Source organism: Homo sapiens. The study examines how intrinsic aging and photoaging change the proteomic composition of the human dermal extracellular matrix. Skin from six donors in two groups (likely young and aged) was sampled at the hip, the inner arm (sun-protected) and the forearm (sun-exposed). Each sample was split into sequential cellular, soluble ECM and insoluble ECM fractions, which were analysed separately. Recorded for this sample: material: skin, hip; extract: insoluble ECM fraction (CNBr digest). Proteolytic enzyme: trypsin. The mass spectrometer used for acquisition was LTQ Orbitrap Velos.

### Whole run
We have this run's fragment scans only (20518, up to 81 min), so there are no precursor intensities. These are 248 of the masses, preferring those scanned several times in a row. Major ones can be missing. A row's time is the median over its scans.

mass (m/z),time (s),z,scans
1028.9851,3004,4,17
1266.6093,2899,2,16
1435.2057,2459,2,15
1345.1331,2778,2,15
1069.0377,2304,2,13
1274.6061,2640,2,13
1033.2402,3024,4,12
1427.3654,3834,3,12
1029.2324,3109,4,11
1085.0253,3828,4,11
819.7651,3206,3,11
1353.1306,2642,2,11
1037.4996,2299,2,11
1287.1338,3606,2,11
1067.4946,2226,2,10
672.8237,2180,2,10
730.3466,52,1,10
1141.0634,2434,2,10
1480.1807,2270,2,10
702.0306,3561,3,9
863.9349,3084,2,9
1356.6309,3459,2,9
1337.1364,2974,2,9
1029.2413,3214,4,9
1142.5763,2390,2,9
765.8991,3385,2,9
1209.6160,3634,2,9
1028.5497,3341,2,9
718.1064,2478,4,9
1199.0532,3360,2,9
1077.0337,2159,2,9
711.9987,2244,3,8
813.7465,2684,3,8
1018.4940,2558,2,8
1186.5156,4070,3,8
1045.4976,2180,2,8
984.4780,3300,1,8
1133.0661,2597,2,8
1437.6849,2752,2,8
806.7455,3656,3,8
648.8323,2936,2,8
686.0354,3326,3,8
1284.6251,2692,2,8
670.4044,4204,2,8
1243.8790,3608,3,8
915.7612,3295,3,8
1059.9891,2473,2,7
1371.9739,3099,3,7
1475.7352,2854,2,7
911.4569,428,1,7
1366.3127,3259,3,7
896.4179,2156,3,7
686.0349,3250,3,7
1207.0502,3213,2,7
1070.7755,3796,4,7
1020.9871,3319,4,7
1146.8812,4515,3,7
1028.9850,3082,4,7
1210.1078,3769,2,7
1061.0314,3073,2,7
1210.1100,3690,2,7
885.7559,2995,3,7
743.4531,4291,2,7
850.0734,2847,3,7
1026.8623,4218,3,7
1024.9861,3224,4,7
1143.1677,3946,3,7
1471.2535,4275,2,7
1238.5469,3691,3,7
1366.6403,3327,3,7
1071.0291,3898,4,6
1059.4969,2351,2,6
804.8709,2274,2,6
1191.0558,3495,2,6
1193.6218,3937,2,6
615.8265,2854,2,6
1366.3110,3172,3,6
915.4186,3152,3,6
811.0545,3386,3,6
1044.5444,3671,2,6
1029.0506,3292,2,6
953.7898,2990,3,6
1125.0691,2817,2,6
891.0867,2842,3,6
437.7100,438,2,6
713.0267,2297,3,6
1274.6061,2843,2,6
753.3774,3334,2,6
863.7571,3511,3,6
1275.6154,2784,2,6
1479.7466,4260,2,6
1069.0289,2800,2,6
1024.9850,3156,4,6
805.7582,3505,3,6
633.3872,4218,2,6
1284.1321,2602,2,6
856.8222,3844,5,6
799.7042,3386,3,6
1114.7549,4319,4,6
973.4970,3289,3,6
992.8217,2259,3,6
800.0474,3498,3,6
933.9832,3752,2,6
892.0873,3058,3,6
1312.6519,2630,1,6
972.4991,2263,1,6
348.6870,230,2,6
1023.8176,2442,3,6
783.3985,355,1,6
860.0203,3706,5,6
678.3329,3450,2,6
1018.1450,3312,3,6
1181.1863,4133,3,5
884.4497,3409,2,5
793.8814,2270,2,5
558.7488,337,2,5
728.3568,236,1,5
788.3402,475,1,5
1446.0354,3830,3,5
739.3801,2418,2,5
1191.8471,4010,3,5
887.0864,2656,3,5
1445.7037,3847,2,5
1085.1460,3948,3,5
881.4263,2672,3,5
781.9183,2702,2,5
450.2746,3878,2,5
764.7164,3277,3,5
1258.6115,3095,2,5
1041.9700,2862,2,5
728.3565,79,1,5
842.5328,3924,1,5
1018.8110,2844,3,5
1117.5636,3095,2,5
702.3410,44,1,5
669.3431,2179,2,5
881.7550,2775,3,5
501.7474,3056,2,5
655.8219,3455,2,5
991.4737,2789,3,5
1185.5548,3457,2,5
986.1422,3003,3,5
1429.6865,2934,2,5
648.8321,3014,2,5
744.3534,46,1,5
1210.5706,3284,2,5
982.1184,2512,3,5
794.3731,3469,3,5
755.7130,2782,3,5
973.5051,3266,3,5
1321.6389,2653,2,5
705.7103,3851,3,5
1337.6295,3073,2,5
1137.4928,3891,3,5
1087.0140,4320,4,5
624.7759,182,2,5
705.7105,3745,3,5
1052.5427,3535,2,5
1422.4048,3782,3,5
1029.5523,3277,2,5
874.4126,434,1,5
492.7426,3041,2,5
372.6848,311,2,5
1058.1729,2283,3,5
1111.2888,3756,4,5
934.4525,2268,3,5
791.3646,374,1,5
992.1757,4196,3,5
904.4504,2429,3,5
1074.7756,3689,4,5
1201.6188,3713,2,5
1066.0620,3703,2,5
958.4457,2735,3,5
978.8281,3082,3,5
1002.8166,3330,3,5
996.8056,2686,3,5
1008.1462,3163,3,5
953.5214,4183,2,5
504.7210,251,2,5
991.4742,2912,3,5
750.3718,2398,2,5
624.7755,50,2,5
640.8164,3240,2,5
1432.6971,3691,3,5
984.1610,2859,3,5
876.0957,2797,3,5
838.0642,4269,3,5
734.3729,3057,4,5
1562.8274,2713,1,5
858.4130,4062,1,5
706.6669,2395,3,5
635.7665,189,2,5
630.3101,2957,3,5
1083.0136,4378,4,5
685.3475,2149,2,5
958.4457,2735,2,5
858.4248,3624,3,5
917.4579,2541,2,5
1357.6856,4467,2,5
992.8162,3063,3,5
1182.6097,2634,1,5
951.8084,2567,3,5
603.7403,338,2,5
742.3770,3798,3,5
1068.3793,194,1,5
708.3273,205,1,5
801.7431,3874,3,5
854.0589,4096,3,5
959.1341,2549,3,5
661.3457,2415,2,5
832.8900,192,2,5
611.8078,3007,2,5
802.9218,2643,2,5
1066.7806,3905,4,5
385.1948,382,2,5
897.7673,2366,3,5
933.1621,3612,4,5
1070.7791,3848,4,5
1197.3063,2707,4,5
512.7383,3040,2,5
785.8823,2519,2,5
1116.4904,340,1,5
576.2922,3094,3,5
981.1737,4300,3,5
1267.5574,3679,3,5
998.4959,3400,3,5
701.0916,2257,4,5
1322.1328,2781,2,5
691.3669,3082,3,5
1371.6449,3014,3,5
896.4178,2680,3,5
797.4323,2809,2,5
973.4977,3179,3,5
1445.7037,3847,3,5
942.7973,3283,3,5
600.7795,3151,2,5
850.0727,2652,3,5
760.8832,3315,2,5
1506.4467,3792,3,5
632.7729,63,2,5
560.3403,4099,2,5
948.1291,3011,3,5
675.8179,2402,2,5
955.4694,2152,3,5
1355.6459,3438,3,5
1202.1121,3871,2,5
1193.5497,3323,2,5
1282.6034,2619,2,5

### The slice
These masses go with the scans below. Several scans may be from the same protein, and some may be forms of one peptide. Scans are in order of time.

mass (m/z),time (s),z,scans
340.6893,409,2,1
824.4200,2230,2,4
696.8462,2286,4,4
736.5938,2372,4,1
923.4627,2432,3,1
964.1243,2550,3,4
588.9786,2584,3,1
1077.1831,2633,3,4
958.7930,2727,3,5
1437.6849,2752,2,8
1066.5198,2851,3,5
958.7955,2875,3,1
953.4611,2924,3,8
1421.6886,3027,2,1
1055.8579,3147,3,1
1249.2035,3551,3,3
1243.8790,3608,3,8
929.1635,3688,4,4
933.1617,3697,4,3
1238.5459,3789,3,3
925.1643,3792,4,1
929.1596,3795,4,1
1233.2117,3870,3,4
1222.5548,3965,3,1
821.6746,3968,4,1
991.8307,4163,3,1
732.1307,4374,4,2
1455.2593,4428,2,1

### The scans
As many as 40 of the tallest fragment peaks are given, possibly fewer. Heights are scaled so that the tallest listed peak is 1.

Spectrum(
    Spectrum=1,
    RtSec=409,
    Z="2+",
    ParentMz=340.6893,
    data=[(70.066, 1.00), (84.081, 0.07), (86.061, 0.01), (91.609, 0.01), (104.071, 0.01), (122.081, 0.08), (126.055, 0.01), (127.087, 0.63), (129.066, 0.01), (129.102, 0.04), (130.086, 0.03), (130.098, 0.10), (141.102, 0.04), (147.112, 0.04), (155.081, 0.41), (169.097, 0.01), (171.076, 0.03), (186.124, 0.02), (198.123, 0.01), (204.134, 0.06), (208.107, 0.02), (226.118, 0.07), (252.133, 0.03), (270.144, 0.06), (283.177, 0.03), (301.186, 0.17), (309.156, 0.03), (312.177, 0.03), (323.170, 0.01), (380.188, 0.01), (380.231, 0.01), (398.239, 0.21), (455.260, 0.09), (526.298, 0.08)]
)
Peaks accounted for: 70.066 imm. P | 84.081 imm. K-17 | 127.087 a2 | 129.066 int(AG) | 129.102 y1-18 | 130.086 y1-17 | 141.102 int(PA-28) | 147.112 y1 | 155.081 b2 | 169.097 int(PA) | 186.124 y2-18 | 198.123 a3 | 204.134 y2 | 208.107 b3-18 | 226.118 b3 | 252.133 int(GPP) | 283.177 y3-18 | 301.186 y3 | 309.156 int(GPPG) | 312.177 y7^2 | 323.170 int(PAGP) | 380.188 b5 | 380.231 y4-18 | 398.239 y4 | 455.260 y5 | 526.298 y6
Matches:
1. GPAGPPGK	0.99

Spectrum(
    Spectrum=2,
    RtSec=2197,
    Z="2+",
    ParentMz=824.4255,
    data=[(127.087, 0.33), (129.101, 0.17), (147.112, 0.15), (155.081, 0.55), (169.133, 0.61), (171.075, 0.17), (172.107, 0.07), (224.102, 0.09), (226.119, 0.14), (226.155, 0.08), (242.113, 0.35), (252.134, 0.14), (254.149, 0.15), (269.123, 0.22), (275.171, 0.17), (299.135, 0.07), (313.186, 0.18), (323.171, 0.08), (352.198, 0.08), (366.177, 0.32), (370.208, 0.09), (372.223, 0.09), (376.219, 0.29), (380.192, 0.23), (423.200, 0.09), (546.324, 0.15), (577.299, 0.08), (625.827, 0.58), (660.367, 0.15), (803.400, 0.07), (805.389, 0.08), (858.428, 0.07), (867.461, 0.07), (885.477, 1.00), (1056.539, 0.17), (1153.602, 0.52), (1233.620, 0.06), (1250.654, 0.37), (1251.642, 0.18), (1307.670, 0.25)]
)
Peaks accounted for: 127.087 int(GP-28) | 129.101 y1-18 | 147.112 y1 | 155.081 int(GP) | 224.102 b3-18 | 226.119 int(PGA) | 242.113 b3 | 252.134 int(GPP) | 254.149 int(GPV) | 269.123 int(PGN) | 275.171 y3 | 323.171 b4-18 | 366.177 int(PPGN) | 376.219 y4 | 380.192 b5-18 | 423.200 int(PGNPG) | 546.324 y6 | 577.299 y13^2 | 625.827 y14^2 | 660.367 y7 | 867.461 y10-18 | 885.477 y10 | 1056.539 y12 | 1153.602 y13 | 1233.620 y14-17 | 1250.654 y14 | 1307.670 y15
Matches:
1. SGPVGPPGNPGANGLTGAK	0.99

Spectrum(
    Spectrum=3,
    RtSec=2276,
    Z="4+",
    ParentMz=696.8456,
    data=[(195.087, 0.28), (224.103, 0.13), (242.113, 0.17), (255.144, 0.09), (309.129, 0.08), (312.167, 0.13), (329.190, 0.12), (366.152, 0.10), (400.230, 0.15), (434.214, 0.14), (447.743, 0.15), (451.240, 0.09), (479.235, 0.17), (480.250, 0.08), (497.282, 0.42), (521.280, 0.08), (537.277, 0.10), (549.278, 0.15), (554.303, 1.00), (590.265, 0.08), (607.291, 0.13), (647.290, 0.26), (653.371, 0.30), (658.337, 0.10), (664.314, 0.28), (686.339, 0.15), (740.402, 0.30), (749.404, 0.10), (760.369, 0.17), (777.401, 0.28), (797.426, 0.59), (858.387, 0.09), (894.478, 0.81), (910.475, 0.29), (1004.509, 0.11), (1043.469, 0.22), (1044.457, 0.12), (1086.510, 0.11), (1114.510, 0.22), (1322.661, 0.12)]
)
Peaks accounted for: 195.087 b2 | 224.103 int(PGS-18) | 242.113 int(PGS) | 255.144 y2-17 | 309.129 b3 | 312.167 y3-17 | 329.190 y3 | 366.152 b4 | 400.230 y4 | 447.743 y10^2 | 451.240 a5 | 479.235 b5 | 480.250 y5-17 | 497.282 y5 | 537.277 y6-17 | 549.278 int(P[+15.9949]GIAGH) | 554.303 y6 | 590.265 b6-17 | 607.291 b6 | 647.290 b7-17 | 653.371 y7 | 664.314 b7 | 740.402 y8 | 749.404 a8 | 760.369 b16^2 | 777.401 b8 | 797.426 y9 | 894.478 y10
Matches:
1. GHNGLQGLP[+15.9949]GIAGHHGDQGAPGSVGPAGPR	0.75
2. another sequence or form	0.25

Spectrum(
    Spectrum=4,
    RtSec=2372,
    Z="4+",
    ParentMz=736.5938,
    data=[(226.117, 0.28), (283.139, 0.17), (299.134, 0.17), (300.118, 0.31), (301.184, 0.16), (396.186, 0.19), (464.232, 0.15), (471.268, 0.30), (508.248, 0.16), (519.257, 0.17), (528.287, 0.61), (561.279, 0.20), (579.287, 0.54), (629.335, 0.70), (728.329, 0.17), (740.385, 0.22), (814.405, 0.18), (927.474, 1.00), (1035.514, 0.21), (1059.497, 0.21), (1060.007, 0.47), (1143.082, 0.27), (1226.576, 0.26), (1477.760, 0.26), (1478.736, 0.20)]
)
Peaks accounted for: 226.117 int(PQ) | 283.139 int(GPQ) | 299.134 int(P[+15.9949]GQ) | 300.118 int(GEP[+15.9949]) | 396.186 int(P[+15.9949]GPQ) | 464.232 y10^2 | 471.268 y5 | 508.248 b7 | 528.287 y6 | 561.279 b8-18 | 579.287 b8 | 629.335 y7 | 814.405 y9 | 927.474 y10 | 1226.576 y13
Matches:
1. GPPGAAGAP[+15.9949]GPQGFQGPAGEP[+15.9949]GEP[+15.9949]GQTGPAGAR	0.35
2. another sequence or form	0.65

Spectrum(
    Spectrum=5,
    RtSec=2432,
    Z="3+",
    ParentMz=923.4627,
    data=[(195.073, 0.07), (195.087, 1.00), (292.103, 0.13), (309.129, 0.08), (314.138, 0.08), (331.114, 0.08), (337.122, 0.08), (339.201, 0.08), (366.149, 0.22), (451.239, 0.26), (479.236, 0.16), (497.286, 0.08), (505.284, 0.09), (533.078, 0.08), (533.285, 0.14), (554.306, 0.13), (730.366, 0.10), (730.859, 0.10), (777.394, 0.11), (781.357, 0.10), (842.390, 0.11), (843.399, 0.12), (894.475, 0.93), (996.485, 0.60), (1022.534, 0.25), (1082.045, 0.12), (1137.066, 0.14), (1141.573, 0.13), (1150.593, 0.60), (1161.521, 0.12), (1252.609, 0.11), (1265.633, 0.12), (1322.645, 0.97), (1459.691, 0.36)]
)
Peaks accounted for: 195.087 b2 | 292.103 b3-17 | 309.129 b3 | 339.201 int(PGIA) | 366.149 b4 | 451.239 a5 | 479.236 b5 | 497.286 y5 | 533.285 int(PGIAGH) | 554.306 y6 | 730.366 y16^2 | 777.394 b8 | 894.475 y10 | 996.485 y22^2 | 1022.534 y12 | 1137.066 y25-17^2 | 1150.593 y13 | 1265.633 y14 | 1322.645 y15 | 1459.691 y16
Matches:
1. GHNGLQGLPGIAGHHGDQGAPGSVGPAGPR	0.90

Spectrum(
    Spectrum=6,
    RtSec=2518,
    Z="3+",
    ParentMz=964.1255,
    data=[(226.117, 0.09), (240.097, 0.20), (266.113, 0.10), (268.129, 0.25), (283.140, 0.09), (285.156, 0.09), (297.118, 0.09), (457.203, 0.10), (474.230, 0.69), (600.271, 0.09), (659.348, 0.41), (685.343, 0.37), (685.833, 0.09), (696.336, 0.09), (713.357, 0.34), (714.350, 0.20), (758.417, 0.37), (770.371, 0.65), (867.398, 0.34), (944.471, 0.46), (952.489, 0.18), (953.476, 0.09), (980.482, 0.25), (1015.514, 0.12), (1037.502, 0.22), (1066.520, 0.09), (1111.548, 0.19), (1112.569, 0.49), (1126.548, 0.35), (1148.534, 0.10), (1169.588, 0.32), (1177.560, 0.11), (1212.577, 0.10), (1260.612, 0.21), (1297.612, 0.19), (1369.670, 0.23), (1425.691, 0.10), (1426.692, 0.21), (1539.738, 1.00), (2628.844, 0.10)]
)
Peaks accounted for: 226.117 int(GPA) | 268.129 int(GPP[+15.9949]) | 283.140 int(QGP) | 297.118 b3-18 | 457.203 y4-17 | 474.230 y4 | 659.348 y6 | 685.343 y14^2 | 758.417 y7 | 770.371 y16^2 | 944.471 y9 | 1015.514 y10 | 1112.569 y11 | 1126.548 y23^2 | 1169.588 y12 | 1369.670 y14 | 1426.692 y15 | 1539.738 y16
Matches:
1. GEQGPP[+15.9949]GPP[+15.9949]GFQGLP[+15.9949]GP[+15.9949]SGPAGEVGKP[+15.9949]GER	0.35
2. another sequence or form	0.65

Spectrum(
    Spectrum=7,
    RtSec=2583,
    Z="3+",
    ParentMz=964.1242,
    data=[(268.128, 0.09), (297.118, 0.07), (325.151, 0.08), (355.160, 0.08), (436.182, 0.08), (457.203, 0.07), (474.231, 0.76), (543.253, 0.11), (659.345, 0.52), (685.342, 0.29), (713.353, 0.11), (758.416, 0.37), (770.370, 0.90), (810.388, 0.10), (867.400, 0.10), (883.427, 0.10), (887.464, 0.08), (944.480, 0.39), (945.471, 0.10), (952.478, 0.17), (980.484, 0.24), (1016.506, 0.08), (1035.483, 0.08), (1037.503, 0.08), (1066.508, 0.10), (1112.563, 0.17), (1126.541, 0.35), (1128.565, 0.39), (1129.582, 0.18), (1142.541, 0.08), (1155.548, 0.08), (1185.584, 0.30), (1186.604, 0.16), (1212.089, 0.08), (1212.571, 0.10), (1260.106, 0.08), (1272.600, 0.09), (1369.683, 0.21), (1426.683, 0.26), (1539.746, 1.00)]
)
Peaks accounted for: 268.128 int(GPP[+15.9949]) | 297.118 b3-18 | 325.151 int(GPP[+15.9949]G) | 355.160 int(P[+15.9949]GPS) | 457.203 y4-17 | 474.231 y4 | 543.253 int(PP[+15.9949]GFQ) | 659.345 y6 | 685.342 y14^2 | 758.416 y7 | 770.370 y16^2 | 887.464 y8 | 944.480 y9 | 1126.541 y23^2 | 1128.565 y11 | 1185.584 y12 | 1260.106 y26^2 | 1272.600 y13 | 1369.683 y14 | 1426.683 y15 | 1539.746 y16
Matches:
1. GEQGPP[+15.9949]GPP[+15.9949]GFQGLP[+15.9949]GPSGP[+15.9949]AGEVGKP[+15.9949]GER	0.35
2. another sequence or form	0.65

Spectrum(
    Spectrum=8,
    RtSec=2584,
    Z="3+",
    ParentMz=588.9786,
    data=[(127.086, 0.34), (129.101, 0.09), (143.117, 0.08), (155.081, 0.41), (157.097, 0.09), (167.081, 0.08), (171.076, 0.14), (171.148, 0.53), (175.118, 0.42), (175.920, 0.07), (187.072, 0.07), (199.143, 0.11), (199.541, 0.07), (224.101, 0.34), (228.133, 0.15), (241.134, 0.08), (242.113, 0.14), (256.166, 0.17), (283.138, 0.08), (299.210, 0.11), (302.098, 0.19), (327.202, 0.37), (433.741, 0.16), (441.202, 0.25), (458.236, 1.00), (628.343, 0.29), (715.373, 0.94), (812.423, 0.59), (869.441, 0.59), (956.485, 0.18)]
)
Peaks accounted for: 127.086 int(GP-28) | 129.101 int(VG-28) | 155.081 int(GP) | 157.097 int(VG) | 171.148 a2 | 175.118 y1 | 187.072 int(GE) | 199.143 b2 | 224.101 int(GPS-18) | 228.133 int(VGA) | 242.113 int(GPS) | 256.166 b3 | 299.210 a4 | 327.202 b4 | 441.202 y4-17 | 458.236 y4 | 628.343 y6 | 715.373 y7 | 812.423 y8 | 869.441 y9 | 956.485 y10
Matches:
1. VVGAVGTAGPSGPSGLPGER	0.99

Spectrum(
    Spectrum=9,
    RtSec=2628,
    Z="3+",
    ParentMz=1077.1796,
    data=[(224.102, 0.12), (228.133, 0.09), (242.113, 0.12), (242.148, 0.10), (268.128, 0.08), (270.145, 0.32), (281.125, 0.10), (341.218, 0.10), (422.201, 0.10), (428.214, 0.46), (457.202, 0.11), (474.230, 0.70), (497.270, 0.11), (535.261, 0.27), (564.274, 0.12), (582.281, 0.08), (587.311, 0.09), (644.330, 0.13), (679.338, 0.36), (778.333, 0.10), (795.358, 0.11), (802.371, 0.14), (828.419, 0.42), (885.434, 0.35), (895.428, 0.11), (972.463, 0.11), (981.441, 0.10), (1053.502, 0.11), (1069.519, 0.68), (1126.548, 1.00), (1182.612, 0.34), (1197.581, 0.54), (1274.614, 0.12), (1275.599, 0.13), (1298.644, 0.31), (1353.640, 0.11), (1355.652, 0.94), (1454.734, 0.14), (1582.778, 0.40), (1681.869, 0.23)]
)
Peaks accounted for: 224.102 b3-18 | 228.133 int(VGA) | 242.113 b3 | 268.128 int(P[+15.9949]GP) | 270.145 int(P[+15.9949]GV) | 281.125 b4-18 | 428.214 int(KGEP[+15.9949]) | 457.202 y4-17 | 474.230 y4 | 497.270 int(P[+15.9949]GVVGA) | 535.261 y11^2 | 587.311 y5 | 644.330 y6 | 828.419 y8 | 885.434 y9 | 972.463 y10 | 1069.519 y11 | 1126.548 y12 | 1197.581 y13 | 1298.644 y14 | 1355.652 y15 | 1454.734 y16 | 1582.778 y18 | 1681.869 y19
Matches:
1. GPSGP[+15.9949]P[+15.9949]GPDGNKGEP[+15.9949]GVVGAVGTAGPSGPSGLP[+15.9949]GER	0.20
2. GPSGPP[+15.9949]GP[+15.9949]DGNKGEP[+15.9949]GVVGAVGTAGPSGPSGLP[+15.9949]GER	0.20
3. another sequence or form	0.60

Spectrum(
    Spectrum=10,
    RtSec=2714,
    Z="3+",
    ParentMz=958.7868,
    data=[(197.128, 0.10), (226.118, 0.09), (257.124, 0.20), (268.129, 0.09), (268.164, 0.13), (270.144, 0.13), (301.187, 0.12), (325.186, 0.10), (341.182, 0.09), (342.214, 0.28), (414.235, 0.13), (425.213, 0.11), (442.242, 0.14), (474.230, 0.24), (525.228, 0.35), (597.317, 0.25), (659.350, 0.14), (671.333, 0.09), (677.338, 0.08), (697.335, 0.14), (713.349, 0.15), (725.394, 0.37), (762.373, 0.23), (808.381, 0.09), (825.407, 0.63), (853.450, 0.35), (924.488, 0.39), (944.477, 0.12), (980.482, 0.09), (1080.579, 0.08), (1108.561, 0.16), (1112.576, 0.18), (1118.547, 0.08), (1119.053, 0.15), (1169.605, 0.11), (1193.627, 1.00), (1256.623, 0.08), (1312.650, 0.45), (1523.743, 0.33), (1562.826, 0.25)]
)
Peaks accounted for: 226.118 int(GPA) | 268.129 int(GPP[+15.9949]) | 341.182 int(GLP[+15.9949]G) | 414.235 int(EVGK) | 474.230 y4 | 659.350 y6 | 677.338 y14^2 | 697.335 y15-17^2 | 762.373 y16^2 | 944.477 y9 | 1112.576 y11 | 1118.547 y23^2 | 1119.053 y23^2+i | 1169.605 y12 | 1256.623 y13 | 1523.743 y16
Matches:
1. GEQGPP[+15.9949]GPP[+15.9949]GFQGLP[+15.9949]GPSGPAGEVGKP[+15.9949]GER	0.35
2. another sequence or form	0.65

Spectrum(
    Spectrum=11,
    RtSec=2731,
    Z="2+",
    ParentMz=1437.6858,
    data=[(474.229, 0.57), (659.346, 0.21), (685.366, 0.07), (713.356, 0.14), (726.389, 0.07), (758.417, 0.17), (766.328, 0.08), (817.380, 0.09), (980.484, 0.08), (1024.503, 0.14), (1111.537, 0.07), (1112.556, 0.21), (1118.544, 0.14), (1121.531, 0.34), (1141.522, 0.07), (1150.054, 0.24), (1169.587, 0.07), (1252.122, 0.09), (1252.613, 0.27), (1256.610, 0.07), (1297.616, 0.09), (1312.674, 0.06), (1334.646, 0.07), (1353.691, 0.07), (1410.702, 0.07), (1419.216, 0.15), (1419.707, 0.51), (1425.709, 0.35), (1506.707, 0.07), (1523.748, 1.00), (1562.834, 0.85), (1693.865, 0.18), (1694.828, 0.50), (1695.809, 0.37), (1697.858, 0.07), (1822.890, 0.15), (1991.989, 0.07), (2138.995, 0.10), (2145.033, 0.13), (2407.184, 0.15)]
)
Peaks accounted for: 474.229 y4 | 659.346 y6 | 758.417 y7 | 1112.556 y11 | 1118.544 y23^2 | 1169.587 y12 | 1252.122 y26^2 | 1256.610 y13 | 1353.691 y14 | 1410.702 y15 | 1506.707 y16-17 | 1523.748 y16 | 1693.865 y18
Matches:
1. GEQGPP[+15.9949]GPP[+15.9949]GFQGLP[+15.9949]GPSGPAGEVGKP[+15.9949]GER	0.35
2. another sequence or form	0.65

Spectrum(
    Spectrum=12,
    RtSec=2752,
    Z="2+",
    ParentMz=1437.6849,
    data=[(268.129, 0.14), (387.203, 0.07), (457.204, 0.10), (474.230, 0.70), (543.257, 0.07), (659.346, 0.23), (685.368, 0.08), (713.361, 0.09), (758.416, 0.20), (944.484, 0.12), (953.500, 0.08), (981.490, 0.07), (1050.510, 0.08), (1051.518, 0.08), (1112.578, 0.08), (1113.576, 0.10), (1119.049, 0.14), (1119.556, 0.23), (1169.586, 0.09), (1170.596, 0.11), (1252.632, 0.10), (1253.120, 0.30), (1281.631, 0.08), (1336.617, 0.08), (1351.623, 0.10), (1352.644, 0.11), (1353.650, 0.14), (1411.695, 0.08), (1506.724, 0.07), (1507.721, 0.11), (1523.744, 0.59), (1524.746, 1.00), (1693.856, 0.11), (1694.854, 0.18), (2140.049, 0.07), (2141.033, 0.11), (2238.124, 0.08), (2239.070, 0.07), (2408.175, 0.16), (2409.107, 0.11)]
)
Peaks accounted for: 268.129 int(GPP[+15.9949]) | 457.204 y4-17 | 474.230 y4 | 543.257 int(PP[+15.9949]GFQ) | 659.346 y6 | 758.416 y7 | 944.484 y9 | 1112.578 y11 | 1113.576 y11+i | 1169.586 y12 | 1170.596 y12+i | 1351.623 b14 | 1353.650 y14 | 1506.724 y16-17 | 1507.721 y16-17+i | 1523.744 y16 | 1524.746 y16+i | 1693.856 y18 | 1694.854 y18+i
Matches:
1. GEQGPP[+15.9949]GPP[+15.9949]GFQGLP[+15.9949]GPSGPAGEVGKP[+15.9949]GER	0.25
2. GEQGPP[+15.9949]GPP[+15.9949]GFQGLPGP[+15.9949]SGPAGEVGKP[+15.9949]GER	0.05
3. another sequence or form	0.70

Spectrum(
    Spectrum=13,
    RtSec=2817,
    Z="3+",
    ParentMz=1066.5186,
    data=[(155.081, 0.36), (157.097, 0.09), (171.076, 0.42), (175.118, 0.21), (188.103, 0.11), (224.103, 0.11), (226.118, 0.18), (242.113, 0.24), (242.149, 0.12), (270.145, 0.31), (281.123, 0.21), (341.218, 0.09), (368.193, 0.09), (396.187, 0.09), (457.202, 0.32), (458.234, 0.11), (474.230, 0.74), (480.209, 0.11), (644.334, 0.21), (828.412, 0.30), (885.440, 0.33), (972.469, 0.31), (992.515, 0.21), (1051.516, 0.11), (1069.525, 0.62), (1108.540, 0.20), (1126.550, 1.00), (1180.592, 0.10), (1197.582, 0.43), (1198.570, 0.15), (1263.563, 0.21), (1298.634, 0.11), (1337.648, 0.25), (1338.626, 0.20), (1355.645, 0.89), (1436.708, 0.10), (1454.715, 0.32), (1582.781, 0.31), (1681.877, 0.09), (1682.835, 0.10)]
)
Peaks accounted for: 155.081 b2 | 157.097 int(GV) | 171.076 int(P[+15.9949]G) | 175.118 y1 | 224.103 b3-18 | 226.118 int(AGP) | 242.113 b3 | 281.123 b4-18 | 368.193 a5 | 396.187 b5 | 457.202 y4-17 | 474.230 y4 | 480.209 int(PP[+15.9949]GPD) | 644.334 y6 | 828.412 y8 | 885.440 y9 | 972.469 y10 | 1051.516 y11-18 | 1069.525 y11 | 1108.540 y12-18 | 1126.550 y12 | 1197.582 y13 | 1263.563 b14 | 1298.634 y14 | 1337.648 y15-18 | 1338.626 y15-17 | 1355.645 y15 | 1436.708 y16-18 | 1454.715 y16 | 1582.781 y18
Matches:
1. GPSGPP[+15.9949]GPDGNKGEPGVVGAVGTAGPSGPSGLP[+15.9949]GER	0.65
2. another sequence or form	0.35

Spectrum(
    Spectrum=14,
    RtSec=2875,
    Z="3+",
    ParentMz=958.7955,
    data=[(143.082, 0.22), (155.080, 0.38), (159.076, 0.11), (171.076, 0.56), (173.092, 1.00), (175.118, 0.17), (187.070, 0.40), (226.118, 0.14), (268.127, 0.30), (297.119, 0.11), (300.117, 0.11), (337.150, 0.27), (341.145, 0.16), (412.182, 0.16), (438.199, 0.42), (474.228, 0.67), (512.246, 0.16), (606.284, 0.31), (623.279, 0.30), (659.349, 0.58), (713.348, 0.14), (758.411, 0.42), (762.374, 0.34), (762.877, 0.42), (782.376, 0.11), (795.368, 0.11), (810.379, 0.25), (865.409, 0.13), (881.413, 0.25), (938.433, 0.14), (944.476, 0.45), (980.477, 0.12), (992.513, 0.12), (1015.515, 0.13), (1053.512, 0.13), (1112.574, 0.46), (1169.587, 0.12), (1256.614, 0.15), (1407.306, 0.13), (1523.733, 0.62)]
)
Peaks accounted for: 143.082 int(P[+15.9949]G-28) | 155.080 int(GP) | 159.076 a2 | 171.076 int(P[+15.9949]G) | 175.118 y1 | 187.070 b2 | 226.118 int(GPA) | 268.127 int(GPP[+15.9949]) | 297.119 b3-18 | 300.117 int(P[+15.9949]GE) | 412.182 int(EQGP) | 438.199 int(P[+15.9949]GPP[+15.9949]G) | 474.228 y4 | 659.349 y6 | 758.411 y7 | 762.374 y16^2 | 762.877 y16^2+i | 944.476 y9 | 1015.515 y10 | 1112.574 y11 | 1169.587 y12 | 1256.614 y13 | 1523.733 y16
Matches:
1. GEQGPP[+15.9949]GPP[+15.9949]GFQGLP[+15.9949]GPSGPAGEVGKP[+15.9949]GER	0.25
2. GEQGPPGP[+15.9949]P[+15.9949]GFQGLP[+15.9949]GPSGPAGEVGKP[+15.9949]GER	0.10
3. another sequence or form	0.65

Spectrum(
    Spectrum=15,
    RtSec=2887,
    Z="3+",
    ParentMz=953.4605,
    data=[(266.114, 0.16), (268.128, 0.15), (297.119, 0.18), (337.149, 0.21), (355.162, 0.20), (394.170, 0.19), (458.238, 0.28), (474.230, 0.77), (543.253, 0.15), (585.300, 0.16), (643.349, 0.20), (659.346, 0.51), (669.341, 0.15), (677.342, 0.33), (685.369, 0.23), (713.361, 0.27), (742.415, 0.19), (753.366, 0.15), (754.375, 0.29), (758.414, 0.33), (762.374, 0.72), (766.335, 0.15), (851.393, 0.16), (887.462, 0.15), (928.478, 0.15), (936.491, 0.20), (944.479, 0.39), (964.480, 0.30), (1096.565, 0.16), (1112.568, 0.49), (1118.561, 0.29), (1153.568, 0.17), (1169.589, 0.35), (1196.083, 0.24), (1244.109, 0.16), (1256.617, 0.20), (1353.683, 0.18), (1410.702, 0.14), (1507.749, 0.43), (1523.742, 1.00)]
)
Peaks accounted for: 268.128 int(GPP[+15.9949]) | 297.119 b3-18 | 355.162 int(P[+15.9949]GPS) | 474.230 y4 | 543.253 int(PP[+15.9949]GFQ) | 585.300 y12^2 | 659.346 y6 | 677.342 y14^2 | 753.366 y16-18^2 | 758.414 y7 | 762.374 y16^2 | 887.462 y8 | 944.479 y9 | 1112.568 y11 | 1118.561 y23^2 | 1169.589 y12 | 1244.109 y26^2 | 1256.617 y13 | 1353.683 y14 | 1410.702 y15 | 1523.742 y16
Matches:
1. GEQGPPGPP[+15.9949]GFQGLP[+15.9949]GPSGPAGEVGKP[+15.9949]GER	0.30
2. GEQGPP[+15.9949]GPPGFQGLP[+15.9949]GPSGPAGEVGKP[+15.9949]GER	0.05
3. another sequence or form	0.65

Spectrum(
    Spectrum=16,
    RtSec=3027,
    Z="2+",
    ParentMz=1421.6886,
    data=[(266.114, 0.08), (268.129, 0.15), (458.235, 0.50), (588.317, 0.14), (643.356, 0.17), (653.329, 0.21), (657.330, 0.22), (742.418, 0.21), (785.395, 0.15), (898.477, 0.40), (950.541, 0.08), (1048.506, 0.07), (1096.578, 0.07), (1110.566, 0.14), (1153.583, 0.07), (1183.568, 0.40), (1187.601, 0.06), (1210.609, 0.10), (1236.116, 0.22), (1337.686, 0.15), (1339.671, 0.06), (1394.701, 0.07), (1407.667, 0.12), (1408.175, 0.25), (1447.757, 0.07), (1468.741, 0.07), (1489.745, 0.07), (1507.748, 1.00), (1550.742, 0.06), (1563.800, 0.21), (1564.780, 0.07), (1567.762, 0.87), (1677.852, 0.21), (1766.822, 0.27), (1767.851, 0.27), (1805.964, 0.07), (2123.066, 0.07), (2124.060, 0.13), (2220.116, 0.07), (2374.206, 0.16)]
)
Peaks accounted for: 268.129 int(GPP[+15.9949]) | 458.235 y4 | 643.356 y6 | 742.418 y7 | 1096.578 y11 | 1110.566 y23^2 | 1153.583 y12 | 1187.601 y25^2 | 1236.116 y26^2 | 1337.686 y14 | 1394.701 y15 | 1489.745 y16-18 | 1507.748 y16 | 1677.852 y18 | 2123.066 y22 | 2124.060 y22+i | 2220.116 y23 | 2374.206 y25
Matches:
1. GEQGPPGPP[+15.9949]GFQGLP[+15.9949]GPSGPAGEVGKPGER	0.35
2. another sequence or form	0.65

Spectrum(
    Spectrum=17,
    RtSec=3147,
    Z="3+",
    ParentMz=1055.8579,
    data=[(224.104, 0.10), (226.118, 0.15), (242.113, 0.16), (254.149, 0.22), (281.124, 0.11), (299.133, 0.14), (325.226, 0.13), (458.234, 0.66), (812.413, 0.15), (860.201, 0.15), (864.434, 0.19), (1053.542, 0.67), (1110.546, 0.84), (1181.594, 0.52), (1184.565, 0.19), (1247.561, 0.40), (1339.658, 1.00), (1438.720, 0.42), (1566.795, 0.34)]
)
Peaks accounted for: 224.104 b3-18 | 226.118 int(AGP) | 242.113 b3 | 254.149 int(PGV) | 281.124 b4-18 | 299.133 b4 | 458.234 y4 | 812.413 y8 | 864.434 b20^2 | 1053.542 y11 | 1110.546 y12 | 1181.594 y13 | 1247.561 b14 | 1339.658 y15 | 1438.720 y16 | 1566.795 y18
Matches:
1. GPSGPPGPDGNKGEPGVVGAVGTAGPSGPSGLPGER	0.90

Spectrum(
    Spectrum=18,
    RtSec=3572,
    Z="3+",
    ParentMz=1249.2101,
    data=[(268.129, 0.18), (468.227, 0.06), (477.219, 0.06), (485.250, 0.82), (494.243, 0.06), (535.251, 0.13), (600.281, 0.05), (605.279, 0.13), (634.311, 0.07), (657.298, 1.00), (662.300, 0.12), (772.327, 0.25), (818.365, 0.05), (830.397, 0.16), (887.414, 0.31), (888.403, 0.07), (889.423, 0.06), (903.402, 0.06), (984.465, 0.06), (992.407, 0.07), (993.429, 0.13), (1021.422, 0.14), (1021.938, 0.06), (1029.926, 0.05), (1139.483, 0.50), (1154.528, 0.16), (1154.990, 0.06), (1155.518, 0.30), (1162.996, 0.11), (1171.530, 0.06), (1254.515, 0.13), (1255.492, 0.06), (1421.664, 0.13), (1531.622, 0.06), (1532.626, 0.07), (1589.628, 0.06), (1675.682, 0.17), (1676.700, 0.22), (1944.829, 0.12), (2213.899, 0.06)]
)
Peaks accounted for: 268.129 int(GPP[+15.9949]) | 468.227 y3-17 | 477.219 b5 | 485.250 y3 | 535.251 int(PP[+15.9949]GPP[+15.9949]G) | 600.281 y4 | 605.279 b6 | 657.298 y5 | 662.300 b7 | 772.327 y6 | 830.397 b9 | 887.414 b10 | 984.465 b11 | 992.407 y8 | 1021.422 y19^2 | 1139.483 y9 | 1154.528 b13 | 1162.996 y22^2 | 1254.515 y10 | 1421.664 b16 | 1531.622 y13 | 1532.626 y13+i | 1675.682 y15 | 1676.700 y15+i | 1944.829 y18
Matches:
1. GPQGHQGPAGPP[+15.9949]GPP[+15.9949]GP[+15.9949]P[+15.9949]GPP[+15.9949]GVSGGGYDFGYDGDFYR	0.65
2. another sequence or form	0.35

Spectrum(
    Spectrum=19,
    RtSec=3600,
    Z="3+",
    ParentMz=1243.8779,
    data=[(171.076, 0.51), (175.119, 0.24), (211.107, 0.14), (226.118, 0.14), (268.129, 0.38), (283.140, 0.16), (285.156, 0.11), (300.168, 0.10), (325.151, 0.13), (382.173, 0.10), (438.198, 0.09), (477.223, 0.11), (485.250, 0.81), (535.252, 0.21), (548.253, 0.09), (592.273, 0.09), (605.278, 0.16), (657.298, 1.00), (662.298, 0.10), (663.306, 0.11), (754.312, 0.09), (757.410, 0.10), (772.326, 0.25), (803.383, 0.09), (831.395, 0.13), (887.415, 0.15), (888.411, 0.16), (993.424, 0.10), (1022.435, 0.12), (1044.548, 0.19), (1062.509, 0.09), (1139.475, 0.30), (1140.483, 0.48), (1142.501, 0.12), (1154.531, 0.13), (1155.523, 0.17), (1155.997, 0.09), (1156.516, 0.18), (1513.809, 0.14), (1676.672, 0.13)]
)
Peaks accounted for: 171.076 int(GP[+15.9949]) | 175.119 y1 | 211.107 int(P[+15.9949]P) | 226.118 int(PQ) | 268.129 int(GP[+15.9949]P) | 283.140 b3 | 325.151 int(GP[+15.9949]PG) | 477.223 b5 | 485.250 y3 | 535.252 int(PGPP[+15.9949]GP[+15.9949]) | 548.253 int(PQGHQ) | 605.278 b6 | 657.298 y5 | 662.298 b7 | 754.312 y6-18 | 772.326 y6 | 887.415 b10 | 888.411 b10+i | 1139.475 y9 | 1154.531 b13
Matches:
1. GPQGHQGPAGP[+15.9949]PGPPGPP[+15.9949]GP[+15.9949]P[+15.9949]GVSGGGYDFGYDGDFYR	0.05
2. GPQGHQGPAGP[+15.9949]PGPPGP[+15.9949]P[+15.9949]GPP[+15.9949]GVSGGGYDFGYDGDFYR	0.05
3. GPQGHQGPAGP[+15.9949]PGPP[+15.9949]GPP[+15.9949]GP[+15.9949]PGVSGGGYDFGYDGDFYR	0.05
4. GPQGHQGPAGP[+15.9949]PGPP[+15.9949]GP[+15.9949]P[+15.9949]GPPGVSGGGYDFGYDGDFYR	0.05
5. another sequence or form	0.80

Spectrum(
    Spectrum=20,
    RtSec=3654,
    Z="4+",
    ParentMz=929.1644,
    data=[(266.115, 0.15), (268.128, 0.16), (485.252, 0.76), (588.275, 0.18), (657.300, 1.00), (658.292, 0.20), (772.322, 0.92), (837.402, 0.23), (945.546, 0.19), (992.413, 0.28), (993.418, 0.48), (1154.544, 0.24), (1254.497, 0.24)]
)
Peaks accounted for: 266.115 b3-17 | 268.128 int(GPP[+15.9949]) | 485.252 y3 | 657.300 y5 | 772.322 y6 | 992.413 y8 | 1154.544 b13 | 1254.497 y10
Matches:
1. GPQGHQGPAGPP[+15.9949]GP[+15.9949]P[+15.9949]GPPGPPGVSGGGYDFGYDGDFYR	0.10
2. GP[+15.9949]QGHQGPAGPPGPP[+15.9949]GPP[+15.9949]GPPGVSGGGYDFGYDGDFYR	0.10
3. GP[+15.9949]QGHQGPAGPPGPP[+15.9949]GPPGPP[+15.9949]GVSGGGYDFGYDGDFYR	0.10
4. another sequence or form	0.70

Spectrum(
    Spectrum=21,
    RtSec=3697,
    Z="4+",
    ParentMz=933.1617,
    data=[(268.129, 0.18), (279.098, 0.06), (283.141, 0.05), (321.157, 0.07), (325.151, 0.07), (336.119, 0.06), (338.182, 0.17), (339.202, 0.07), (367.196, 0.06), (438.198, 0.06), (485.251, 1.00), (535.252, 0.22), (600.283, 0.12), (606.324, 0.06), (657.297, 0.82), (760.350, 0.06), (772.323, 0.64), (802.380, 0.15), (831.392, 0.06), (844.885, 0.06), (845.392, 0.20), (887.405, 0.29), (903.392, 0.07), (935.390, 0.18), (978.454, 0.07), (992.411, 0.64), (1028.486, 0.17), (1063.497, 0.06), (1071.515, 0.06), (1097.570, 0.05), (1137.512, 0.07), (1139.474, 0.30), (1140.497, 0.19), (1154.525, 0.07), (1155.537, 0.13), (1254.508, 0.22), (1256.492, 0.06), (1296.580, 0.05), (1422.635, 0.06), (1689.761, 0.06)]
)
Peaks accounted for: 268.129 int(GP[+15.9949]P) | 279.098 int(YD) | 283.141 b3 | 321.157 y2-17 | 325.151 int(GP[+15.9949]PG) | 336.119 int(GYD) | 338.182 y2 | 367.196 int(P[+15.9949]PGV) | 438.198 int(P[+15.9949]GPP[+15.9949]G) | 485.251 y3 | 535.252 int(P[+15.9949]PGPP[+15.9949]G) | 600.283 y4 | 657.297 y5 | 772.323 y6 | 844.885 b19^2 | 887.405 b10 | 935.390 y7 | 978.454 b22^2 | 992.411 y8 | 1071.515 b24^2 | 1137.512 b13-17 | 1139.474 y9 | 1154.525 b13 | 1254.508 y10
Matches:
1. GPQGHQGPAGP[+15.9949]PGPP[+15.9949]GPP[+15.9949]GP[+15.9949]PGVSGGGYDFGYDGDFYR	0.10
2. GPQGHQGPAGPP[+15.9949]GPPGP[+15.9949]P[+15.9949]GP[+15.9949]PGVSGGGYDFGYDGDFYR	0.10
3. GPQGHQGPAGP[+15.9949]PGPPGP[+15.9949]P[+15.9949]GPP[+15.9949]GVSGGGYDFGYDGDFYR	0.10
4. another sequence or form	0.70

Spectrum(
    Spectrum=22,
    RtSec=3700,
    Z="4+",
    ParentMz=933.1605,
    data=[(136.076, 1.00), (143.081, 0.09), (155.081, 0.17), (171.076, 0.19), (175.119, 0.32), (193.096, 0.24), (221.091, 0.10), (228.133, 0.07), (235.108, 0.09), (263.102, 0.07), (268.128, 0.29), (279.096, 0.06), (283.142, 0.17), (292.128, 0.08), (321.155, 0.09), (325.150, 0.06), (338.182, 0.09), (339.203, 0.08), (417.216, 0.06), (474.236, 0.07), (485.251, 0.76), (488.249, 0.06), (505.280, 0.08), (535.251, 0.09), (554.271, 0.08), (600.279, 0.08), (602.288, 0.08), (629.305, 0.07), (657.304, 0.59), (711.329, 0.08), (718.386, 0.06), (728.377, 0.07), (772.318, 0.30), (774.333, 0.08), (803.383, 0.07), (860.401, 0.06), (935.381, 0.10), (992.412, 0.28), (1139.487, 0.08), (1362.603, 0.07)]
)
Peaks accounted for: nothing assigned
Matches: none found

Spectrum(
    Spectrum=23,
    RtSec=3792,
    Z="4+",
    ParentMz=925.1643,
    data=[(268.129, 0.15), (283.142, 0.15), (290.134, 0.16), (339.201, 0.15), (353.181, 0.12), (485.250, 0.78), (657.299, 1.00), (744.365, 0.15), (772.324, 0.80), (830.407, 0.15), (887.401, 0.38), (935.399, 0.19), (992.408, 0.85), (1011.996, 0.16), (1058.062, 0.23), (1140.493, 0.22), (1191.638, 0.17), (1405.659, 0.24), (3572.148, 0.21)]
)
Peaks accounted for: 268.129 int(GPP[+15.9949]) | 283.142 b3 | 485.250 y3 | 657.299 y5 | 772.324 y6 | 830.407 b9 | 887.401 b10 | 935.399 y7 | 992.408 y8 | 1011.996 b23^2 | 1405.659 b16
Matches:
1. GPQGHQGPAGPP[+15.9949]GPPGPP[+15.9949]GPPGVSGGGYDFGYDGDFYR	0.10
2. GPQGHQGPAGPPGPP[+15.9949]GPPGPP[+15.9949]GVSGGGYDFGYDGDFYR	0.10
3. GPQGHQGPAGPP[+15.9949]GPPGPPGPP[+15.9949]GVSGGGYDFGYDGDFYR	0.10
4. GPQGHQGPAGPPGPP[+15.9949]GPP[+15.9949]GPPGVSGGGYDFGYDGDFYR	0.10
5. another sequence or form	0.60

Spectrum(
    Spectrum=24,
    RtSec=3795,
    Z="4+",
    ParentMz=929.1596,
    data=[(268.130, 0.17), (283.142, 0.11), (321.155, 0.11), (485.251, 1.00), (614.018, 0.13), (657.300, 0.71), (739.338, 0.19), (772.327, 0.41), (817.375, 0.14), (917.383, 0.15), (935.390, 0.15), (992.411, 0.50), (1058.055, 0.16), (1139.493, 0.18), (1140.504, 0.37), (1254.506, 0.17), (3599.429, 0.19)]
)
Peaks accounted for: nothing assigned
Matches: no peptide assigned

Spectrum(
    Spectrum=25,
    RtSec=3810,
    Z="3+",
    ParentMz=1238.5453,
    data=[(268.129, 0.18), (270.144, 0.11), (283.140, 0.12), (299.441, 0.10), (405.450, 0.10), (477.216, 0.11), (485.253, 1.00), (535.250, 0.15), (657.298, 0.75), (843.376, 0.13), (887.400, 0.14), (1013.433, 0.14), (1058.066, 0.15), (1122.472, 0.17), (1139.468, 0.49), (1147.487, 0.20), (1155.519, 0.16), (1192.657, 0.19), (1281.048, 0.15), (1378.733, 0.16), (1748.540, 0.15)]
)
Peaks accounted for: 268.129 int(GPP[+15.9949]) | 283.140 b3 | 477.216 b5 | 485.253 y3 | 535.250 int(P[+15.9949]P[+15.9949]GPPG) | 657.298 y5 | 887.400 b10 | 1013.433 y19^2 | 1122.472 y9-17 | 1139.468 y9
Matches:
1. GPQGHQGPAGPP[+15.9949]GP[+15.9949]P[+15.9949]GPPGPPGVSGGGYDFGYDGDFYR	0.10
2. GPQGHQGPAGPP[+15.9949]GP[+15.9949]PGPP[+15.9949]GPPGVSGGGYDFGYDGDFYR	0.10
3. GPQGHQGPAGP[+15.9949]P[+15.9949]GPP[+15.9949]GPPGPPGVSGGGYDFGYDGDFYR	0.10
4. GPQGHQGPAGP[+15.9949]P[+15.9949]GPPGPP[+15.9949]GPPGVSGGGYDFGYDGDFYR	0.10
5. another sequence or form	0.60

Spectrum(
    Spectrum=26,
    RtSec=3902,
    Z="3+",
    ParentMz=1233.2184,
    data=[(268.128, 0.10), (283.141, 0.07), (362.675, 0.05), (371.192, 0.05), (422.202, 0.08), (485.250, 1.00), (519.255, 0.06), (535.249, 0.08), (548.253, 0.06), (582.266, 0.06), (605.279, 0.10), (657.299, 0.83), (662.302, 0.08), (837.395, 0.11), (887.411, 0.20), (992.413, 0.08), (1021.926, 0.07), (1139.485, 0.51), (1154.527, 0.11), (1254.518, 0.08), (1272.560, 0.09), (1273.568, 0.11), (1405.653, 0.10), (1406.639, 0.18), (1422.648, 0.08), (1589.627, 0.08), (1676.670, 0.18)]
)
Peaks accounted for: 268.128 int(GPP[+15.9949]) | 283.141 b3 | 422.202 int(P[+15.9949]GPPG) | 485.250 y3 | 519.255 int(PP[+15.9949]GPPG) | 582.266 y4-18 | 605.279 b6 | 657.299 y5 | 662.302 b7 | 887.411 b10 | 992.413 y8 | 1139.485 y9 | 1154.527 b13 | 1254.518 y10 | 1272.560 y25^2 | 1405.653 b16
Matches:
1. GPQGHQGPAGPP[+15.9949]GPPGPP[+15.9949]GPPGVSGGGYDFGYDGDFYR	0.15
2. GPQGHQGPAGPP[+15.9949]GPPGPPGPP[+15.9949]GVSGGGYDFGYDGDFYR	0.15
3. another sequence or form	0.70

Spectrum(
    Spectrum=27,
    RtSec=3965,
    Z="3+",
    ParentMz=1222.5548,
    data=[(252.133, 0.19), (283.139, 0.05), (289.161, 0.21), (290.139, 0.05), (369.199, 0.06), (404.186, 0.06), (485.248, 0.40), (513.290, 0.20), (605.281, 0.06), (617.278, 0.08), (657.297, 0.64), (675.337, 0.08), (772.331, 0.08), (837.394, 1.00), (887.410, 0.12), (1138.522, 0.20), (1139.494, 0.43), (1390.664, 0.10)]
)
Peaks accounted for: 252.133 int(GPP) | 283.139 b3 | 485.248 y3 | 605.281 b6 | 657.297 y5 | 772.331 y6 | 887.410 b10 | 1138.522 b13 | 1139.494 y9
Matches:
1. GPQGHQGPAGPPGPPGPPGPPGVSGGGYDFGYDGDFYR	0.60
2. another sequence or form	0.40

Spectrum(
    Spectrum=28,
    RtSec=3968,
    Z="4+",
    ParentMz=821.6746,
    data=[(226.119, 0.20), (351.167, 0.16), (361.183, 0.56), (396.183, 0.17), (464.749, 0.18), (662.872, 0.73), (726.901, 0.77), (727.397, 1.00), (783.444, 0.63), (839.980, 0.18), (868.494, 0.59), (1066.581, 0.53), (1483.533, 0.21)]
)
Peaks accounted for: 226.119 int(PQ) | 361.183 y3 | 464.749 y9^2 | 662.872 y13^2 | 726.901 y15^2 | 727.397 y15^2+i | 783.444 y16^2 | 839.980 y17^2 | 868.494 y18^2
Matches:
1. GPSGEAGTAGPP[+15.9949]GTP[+15.9949]GPQGLLGAP[+15.9949]GILGLPGSRGER	0.25
2. another sequence or form	0.75

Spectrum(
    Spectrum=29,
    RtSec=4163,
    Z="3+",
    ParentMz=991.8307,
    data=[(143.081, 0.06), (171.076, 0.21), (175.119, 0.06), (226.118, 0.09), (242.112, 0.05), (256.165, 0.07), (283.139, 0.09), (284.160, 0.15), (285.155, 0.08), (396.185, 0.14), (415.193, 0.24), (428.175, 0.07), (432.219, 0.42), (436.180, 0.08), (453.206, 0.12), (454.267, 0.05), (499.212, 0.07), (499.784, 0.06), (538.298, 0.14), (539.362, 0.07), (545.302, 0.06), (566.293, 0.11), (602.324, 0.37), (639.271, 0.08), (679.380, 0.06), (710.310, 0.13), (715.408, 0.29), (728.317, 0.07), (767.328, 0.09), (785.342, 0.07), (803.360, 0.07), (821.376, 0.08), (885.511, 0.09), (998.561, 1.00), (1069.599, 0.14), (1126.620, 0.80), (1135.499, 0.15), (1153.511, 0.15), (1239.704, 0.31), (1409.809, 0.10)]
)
Peaks accounted for: 143.081 int(P[+15.9949]G-28) | 171.076 int(P[+15.9949]G) | 175.119 y1 | 226.118 int(AGP) | 242.112 b3 | 284.160 int(P[+15.9949]GI) | 415.193 y4-17 | 428.175 b5 | 432.219 y4 | 454.267 int(P[+15.9949]GILG) | 499.212 b6 | 499.784 y10^2 | 545.302 y5 | 602.324 y6 | 639.271 b8-18 | 710.310 b9-18 | 715.408 y7 | 728.317 b9 | 767.328 b10-18 | 785.342 b10 | 885.511 y9 | 998.561 y10 | 1069.599 y11 | 1126.620 y12 | 1135.499 b14-18 | 1153.511 b14 | 1239.704 y13 | 1409.809 y15
Matches:
1. GPSGEAGTAGPP[+15.9949]GTP[+15.9949]GP[+15.9949]QGLLGAP[+15.9949]GILGLP[+15.9949]GSR	0.70
2. another sequence or form	0.30

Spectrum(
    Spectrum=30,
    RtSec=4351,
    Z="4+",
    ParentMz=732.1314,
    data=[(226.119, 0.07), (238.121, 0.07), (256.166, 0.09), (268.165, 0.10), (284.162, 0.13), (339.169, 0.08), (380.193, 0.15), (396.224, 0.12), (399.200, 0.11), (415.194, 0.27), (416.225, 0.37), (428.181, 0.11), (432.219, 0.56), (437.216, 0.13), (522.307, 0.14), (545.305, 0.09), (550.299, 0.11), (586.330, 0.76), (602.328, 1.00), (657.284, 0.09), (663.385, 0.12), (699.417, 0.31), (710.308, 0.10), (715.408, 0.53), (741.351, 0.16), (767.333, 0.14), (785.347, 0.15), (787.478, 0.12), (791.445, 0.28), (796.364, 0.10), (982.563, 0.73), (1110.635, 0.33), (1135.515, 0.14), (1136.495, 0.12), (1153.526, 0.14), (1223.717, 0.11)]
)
Peaks accounted for: 226.119 int(PQ) | 268.165 int(PGI) | 284.162 int(GLP[+15.9949]) | 339.169 int(AGPP[+15.9949]) | 380.193 int(PGPQ) | 396.224 int(PQGL) | 415.194 y4-17 | 428.181 b5 | 432.219 y4 | 437.216 int(PGPQG) | 545.305 y5 | 550.299 int(PGPQGL) | 602.328 y6 | 657.284 b8 | 710.308 b9-18 | 715.408 y7 | 767.333 b10-18 | 785.347 b10 | 982.563 y10 | 1110.635 y12 | 1135.515 b14-18 | 1153.526 b14 | 1223.717 y13
Matches:
1. GPSGEAGTAGPP[+15.9949]GTPGPQGLLGAPGILGLP[+15.9949]GSR	0.35
2. another sequence or form	0.65

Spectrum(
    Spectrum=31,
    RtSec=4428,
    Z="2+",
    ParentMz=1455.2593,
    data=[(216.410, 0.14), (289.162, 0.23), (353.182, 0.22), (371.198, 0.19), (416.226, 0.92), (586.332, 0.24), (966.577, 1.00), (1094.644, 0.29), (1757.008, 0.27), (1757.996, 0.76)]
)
Peaks accounted for: 353.182 int(TPGP) | 416.226 y4 | 586.332 y6 | 966.577 y10 | 1094.644 y12 | 1757.008 y19
Matches:
1. GPSGEAGTAGPP[+15.9949]GTPGPQGLLGAPGILGLPGSR	0.35
2. another sequence or form	0.65

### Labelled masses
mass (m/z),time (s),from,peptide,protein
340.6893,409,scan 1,GPAGPPGK,COL1A2
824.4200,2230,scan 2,SGPVGPPGNPGANGLTGAK,COL1A2
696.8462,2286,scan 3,GHNGLQGLP[+15.9949]GIAGHHGDQGAPGSVGPAGPR (uncertain),"COL1A2, if the peptide is right"
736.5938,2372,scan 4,GPPGAAGAP[+15.9949]GPQGFQGPAGEP[+15.9949]GEP[+15.9949]GQTGPAGAR (only a guess),"COL1A2, if the peptide is right"
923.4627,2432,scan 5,GHNGLQGLPGIAGHHGDQGAPGSVGPAGPR,COL1A2
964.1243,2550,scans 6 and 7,GEQGPP[+15.9949]GPP[+15.9949]GFQGLP[+15.9949]GP[+15.9949]SGPAGEVGKP[+15.9949]GER (only a guess),"COL1A2, if the peptide is right"
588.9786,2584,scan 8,VVGAVGTAGPSGPSGLPGER,COL1A2
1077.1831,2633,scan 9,GPSGP[+15.9949]P[+15.9949]GPDGNKGEP[+15.9949]GVVGAVGTAGPSGPSGLP[+15.9949]GER (only a guess),"COL1A2, if the peptide is right"
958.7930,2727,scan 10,GEQGPP[+15.9949]GPP[+15.9949]GFQGLP[+15.9949]GPSGPAGEVGKP[+15.9949]GER (only a guess),"COL1A2, if the peptide is right"
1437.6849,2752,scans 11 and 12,GEQGPP[+15.9949]GPP[+15.9949]GFQGLP[+15.9949]GPSGPAGEVGKP[+15.9949]GER (only a guess),"COL1A2, if the peptide is right"
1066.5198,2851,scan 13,GPSGPP[+15.9949]GPDGNKGEPGVVGAVGTAGPSGPSGLP[+15.9949]GER (uncertain),"COL1A2, if the peptide is right"
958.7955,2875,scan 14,GEQGPP[+15.9949]GPP[+15.9949]GFQGLP[+15.9949]GPSGPAGEVGKP[+15.9949]GER (only a guess),"COL1A2, if the peptide is right"
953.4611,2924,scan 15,GEQGPPGPP[+15.9949]GFQGLP[+15.9949]GPSGPAGEVGKP[+15.9949]GER (only a guess),"COL1A2, if the peptide is right"
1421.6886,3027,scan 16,GEQGPPGPP[+15.9949]GFQGLP[+15.9949]GPSGPAGEVGKPGER (only a guess),"COL1A2, if the peptide is right"
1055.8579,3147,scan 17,GPSGPPGPDGNKGEPGVVGAVGTAGPSGPSGLPGER,COL1A2
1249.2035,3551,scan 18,GPQGHQGPAGPP[+15.9949]GPP[+15.9949]GP[+15.9949]P[+15.9949]GPP[+15.9949]GVSGGGYDFGYDGDFYR (uncertain),"COL1A2, if the peptide is right"
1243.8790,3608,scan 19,GPQGHQGPAGP[+15.9949]PGPPGPP[+15.9949]GP[+15.9949]P[+15.9949]GVSGGGYDFGYDGDFYR (only a guess),"COL1A2, if the peptide is right"
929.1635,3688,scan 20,GPQGHQGPAGPP[+15.9949]GP[+15.9949]P[+15.9949]GPPGPPGVSGGGYDFGYDGDFYR (only a guess),"COL1A2, if the peptide is right"
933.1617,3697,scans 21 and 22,GPQGHQGPAGP[+15.9949]PGPP[+15.9949]GPP[+15.9949]GP[+15.9949]PGVSGGGYDFGYDGDFYR (only a guess),"COL1A2, if the peptide is right"
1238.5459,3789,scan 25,GPQGHQGPAGPP[+15.9949]GP[+15.9949]P[+15.9949]GPPGPPGVSGGGYDFGYDGDFYR (only a guess),"COL1A2, if the peptide is right"
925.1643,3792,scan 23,GPQGHQGPAGPP[+15.9949]GPPGPP[+15.9949]GPPGVSGGGYDFGYDGDFYR (only a guess),"COL1A2, if the peptide is right"
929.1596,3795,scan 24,unknown,-
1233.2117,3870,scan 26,GPQGHQGPAGPP[+15.9949]GPPGPP[+15.9949]GPPGVSGGGYDFGYDGDFYR (only a guess),"COL1A2, if the peptide is right"
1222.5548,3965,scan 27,GPQGHQGPAGPPGPPGPPGPPGVSGGGYDFGYDGDFYR (uncertain),"COL1A2, if the peptide is right"
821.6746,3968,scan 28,GPSGEAGTAGPP[+15.9949]GTP[+15.9949]GPQGLLGAP[+15.9949]GILGLPGSRGER (only a guess),"COL1A2, if the peptide is right"
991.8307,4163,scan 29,GPSGEAGTAGPP[+15.9949]GTP[+15.9949]GP[+15.9949]QGLLGAP[+15.9949]GILGLP[+15.9949]GSR (uncertain),"COL1A2, if the peptide is right"
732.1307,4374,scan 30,GPSGEAGTAGPP[+15.9949]GTPGPQGLLGAPGILGLP[+15.9949]GSR (only a guess),"COL1A2, if the peptide is right"
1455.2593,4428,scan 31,GPSGEAGTAGPP[+15.9949]GTPGPQGLLGAPGILGLPGSR (only a guess),"COL1A2, if the peptide is right"

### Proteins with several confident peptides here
- Scans 1, 2, 5, 8 and 17: 5 peptides of Collagen alpha-2(I) chain (COL1A2, P08123). These scans cover residues 133-140, 291-309, 610-645 and 1024-1053 of its 1366 residues. Scans 3, 4, 6, 7, 9, 10, 11, 12, 13, 14, 15, 16, 18, 19, 20, 21, 23, 25, 26, 27, 28, 29, 30 and 31 may belong here too.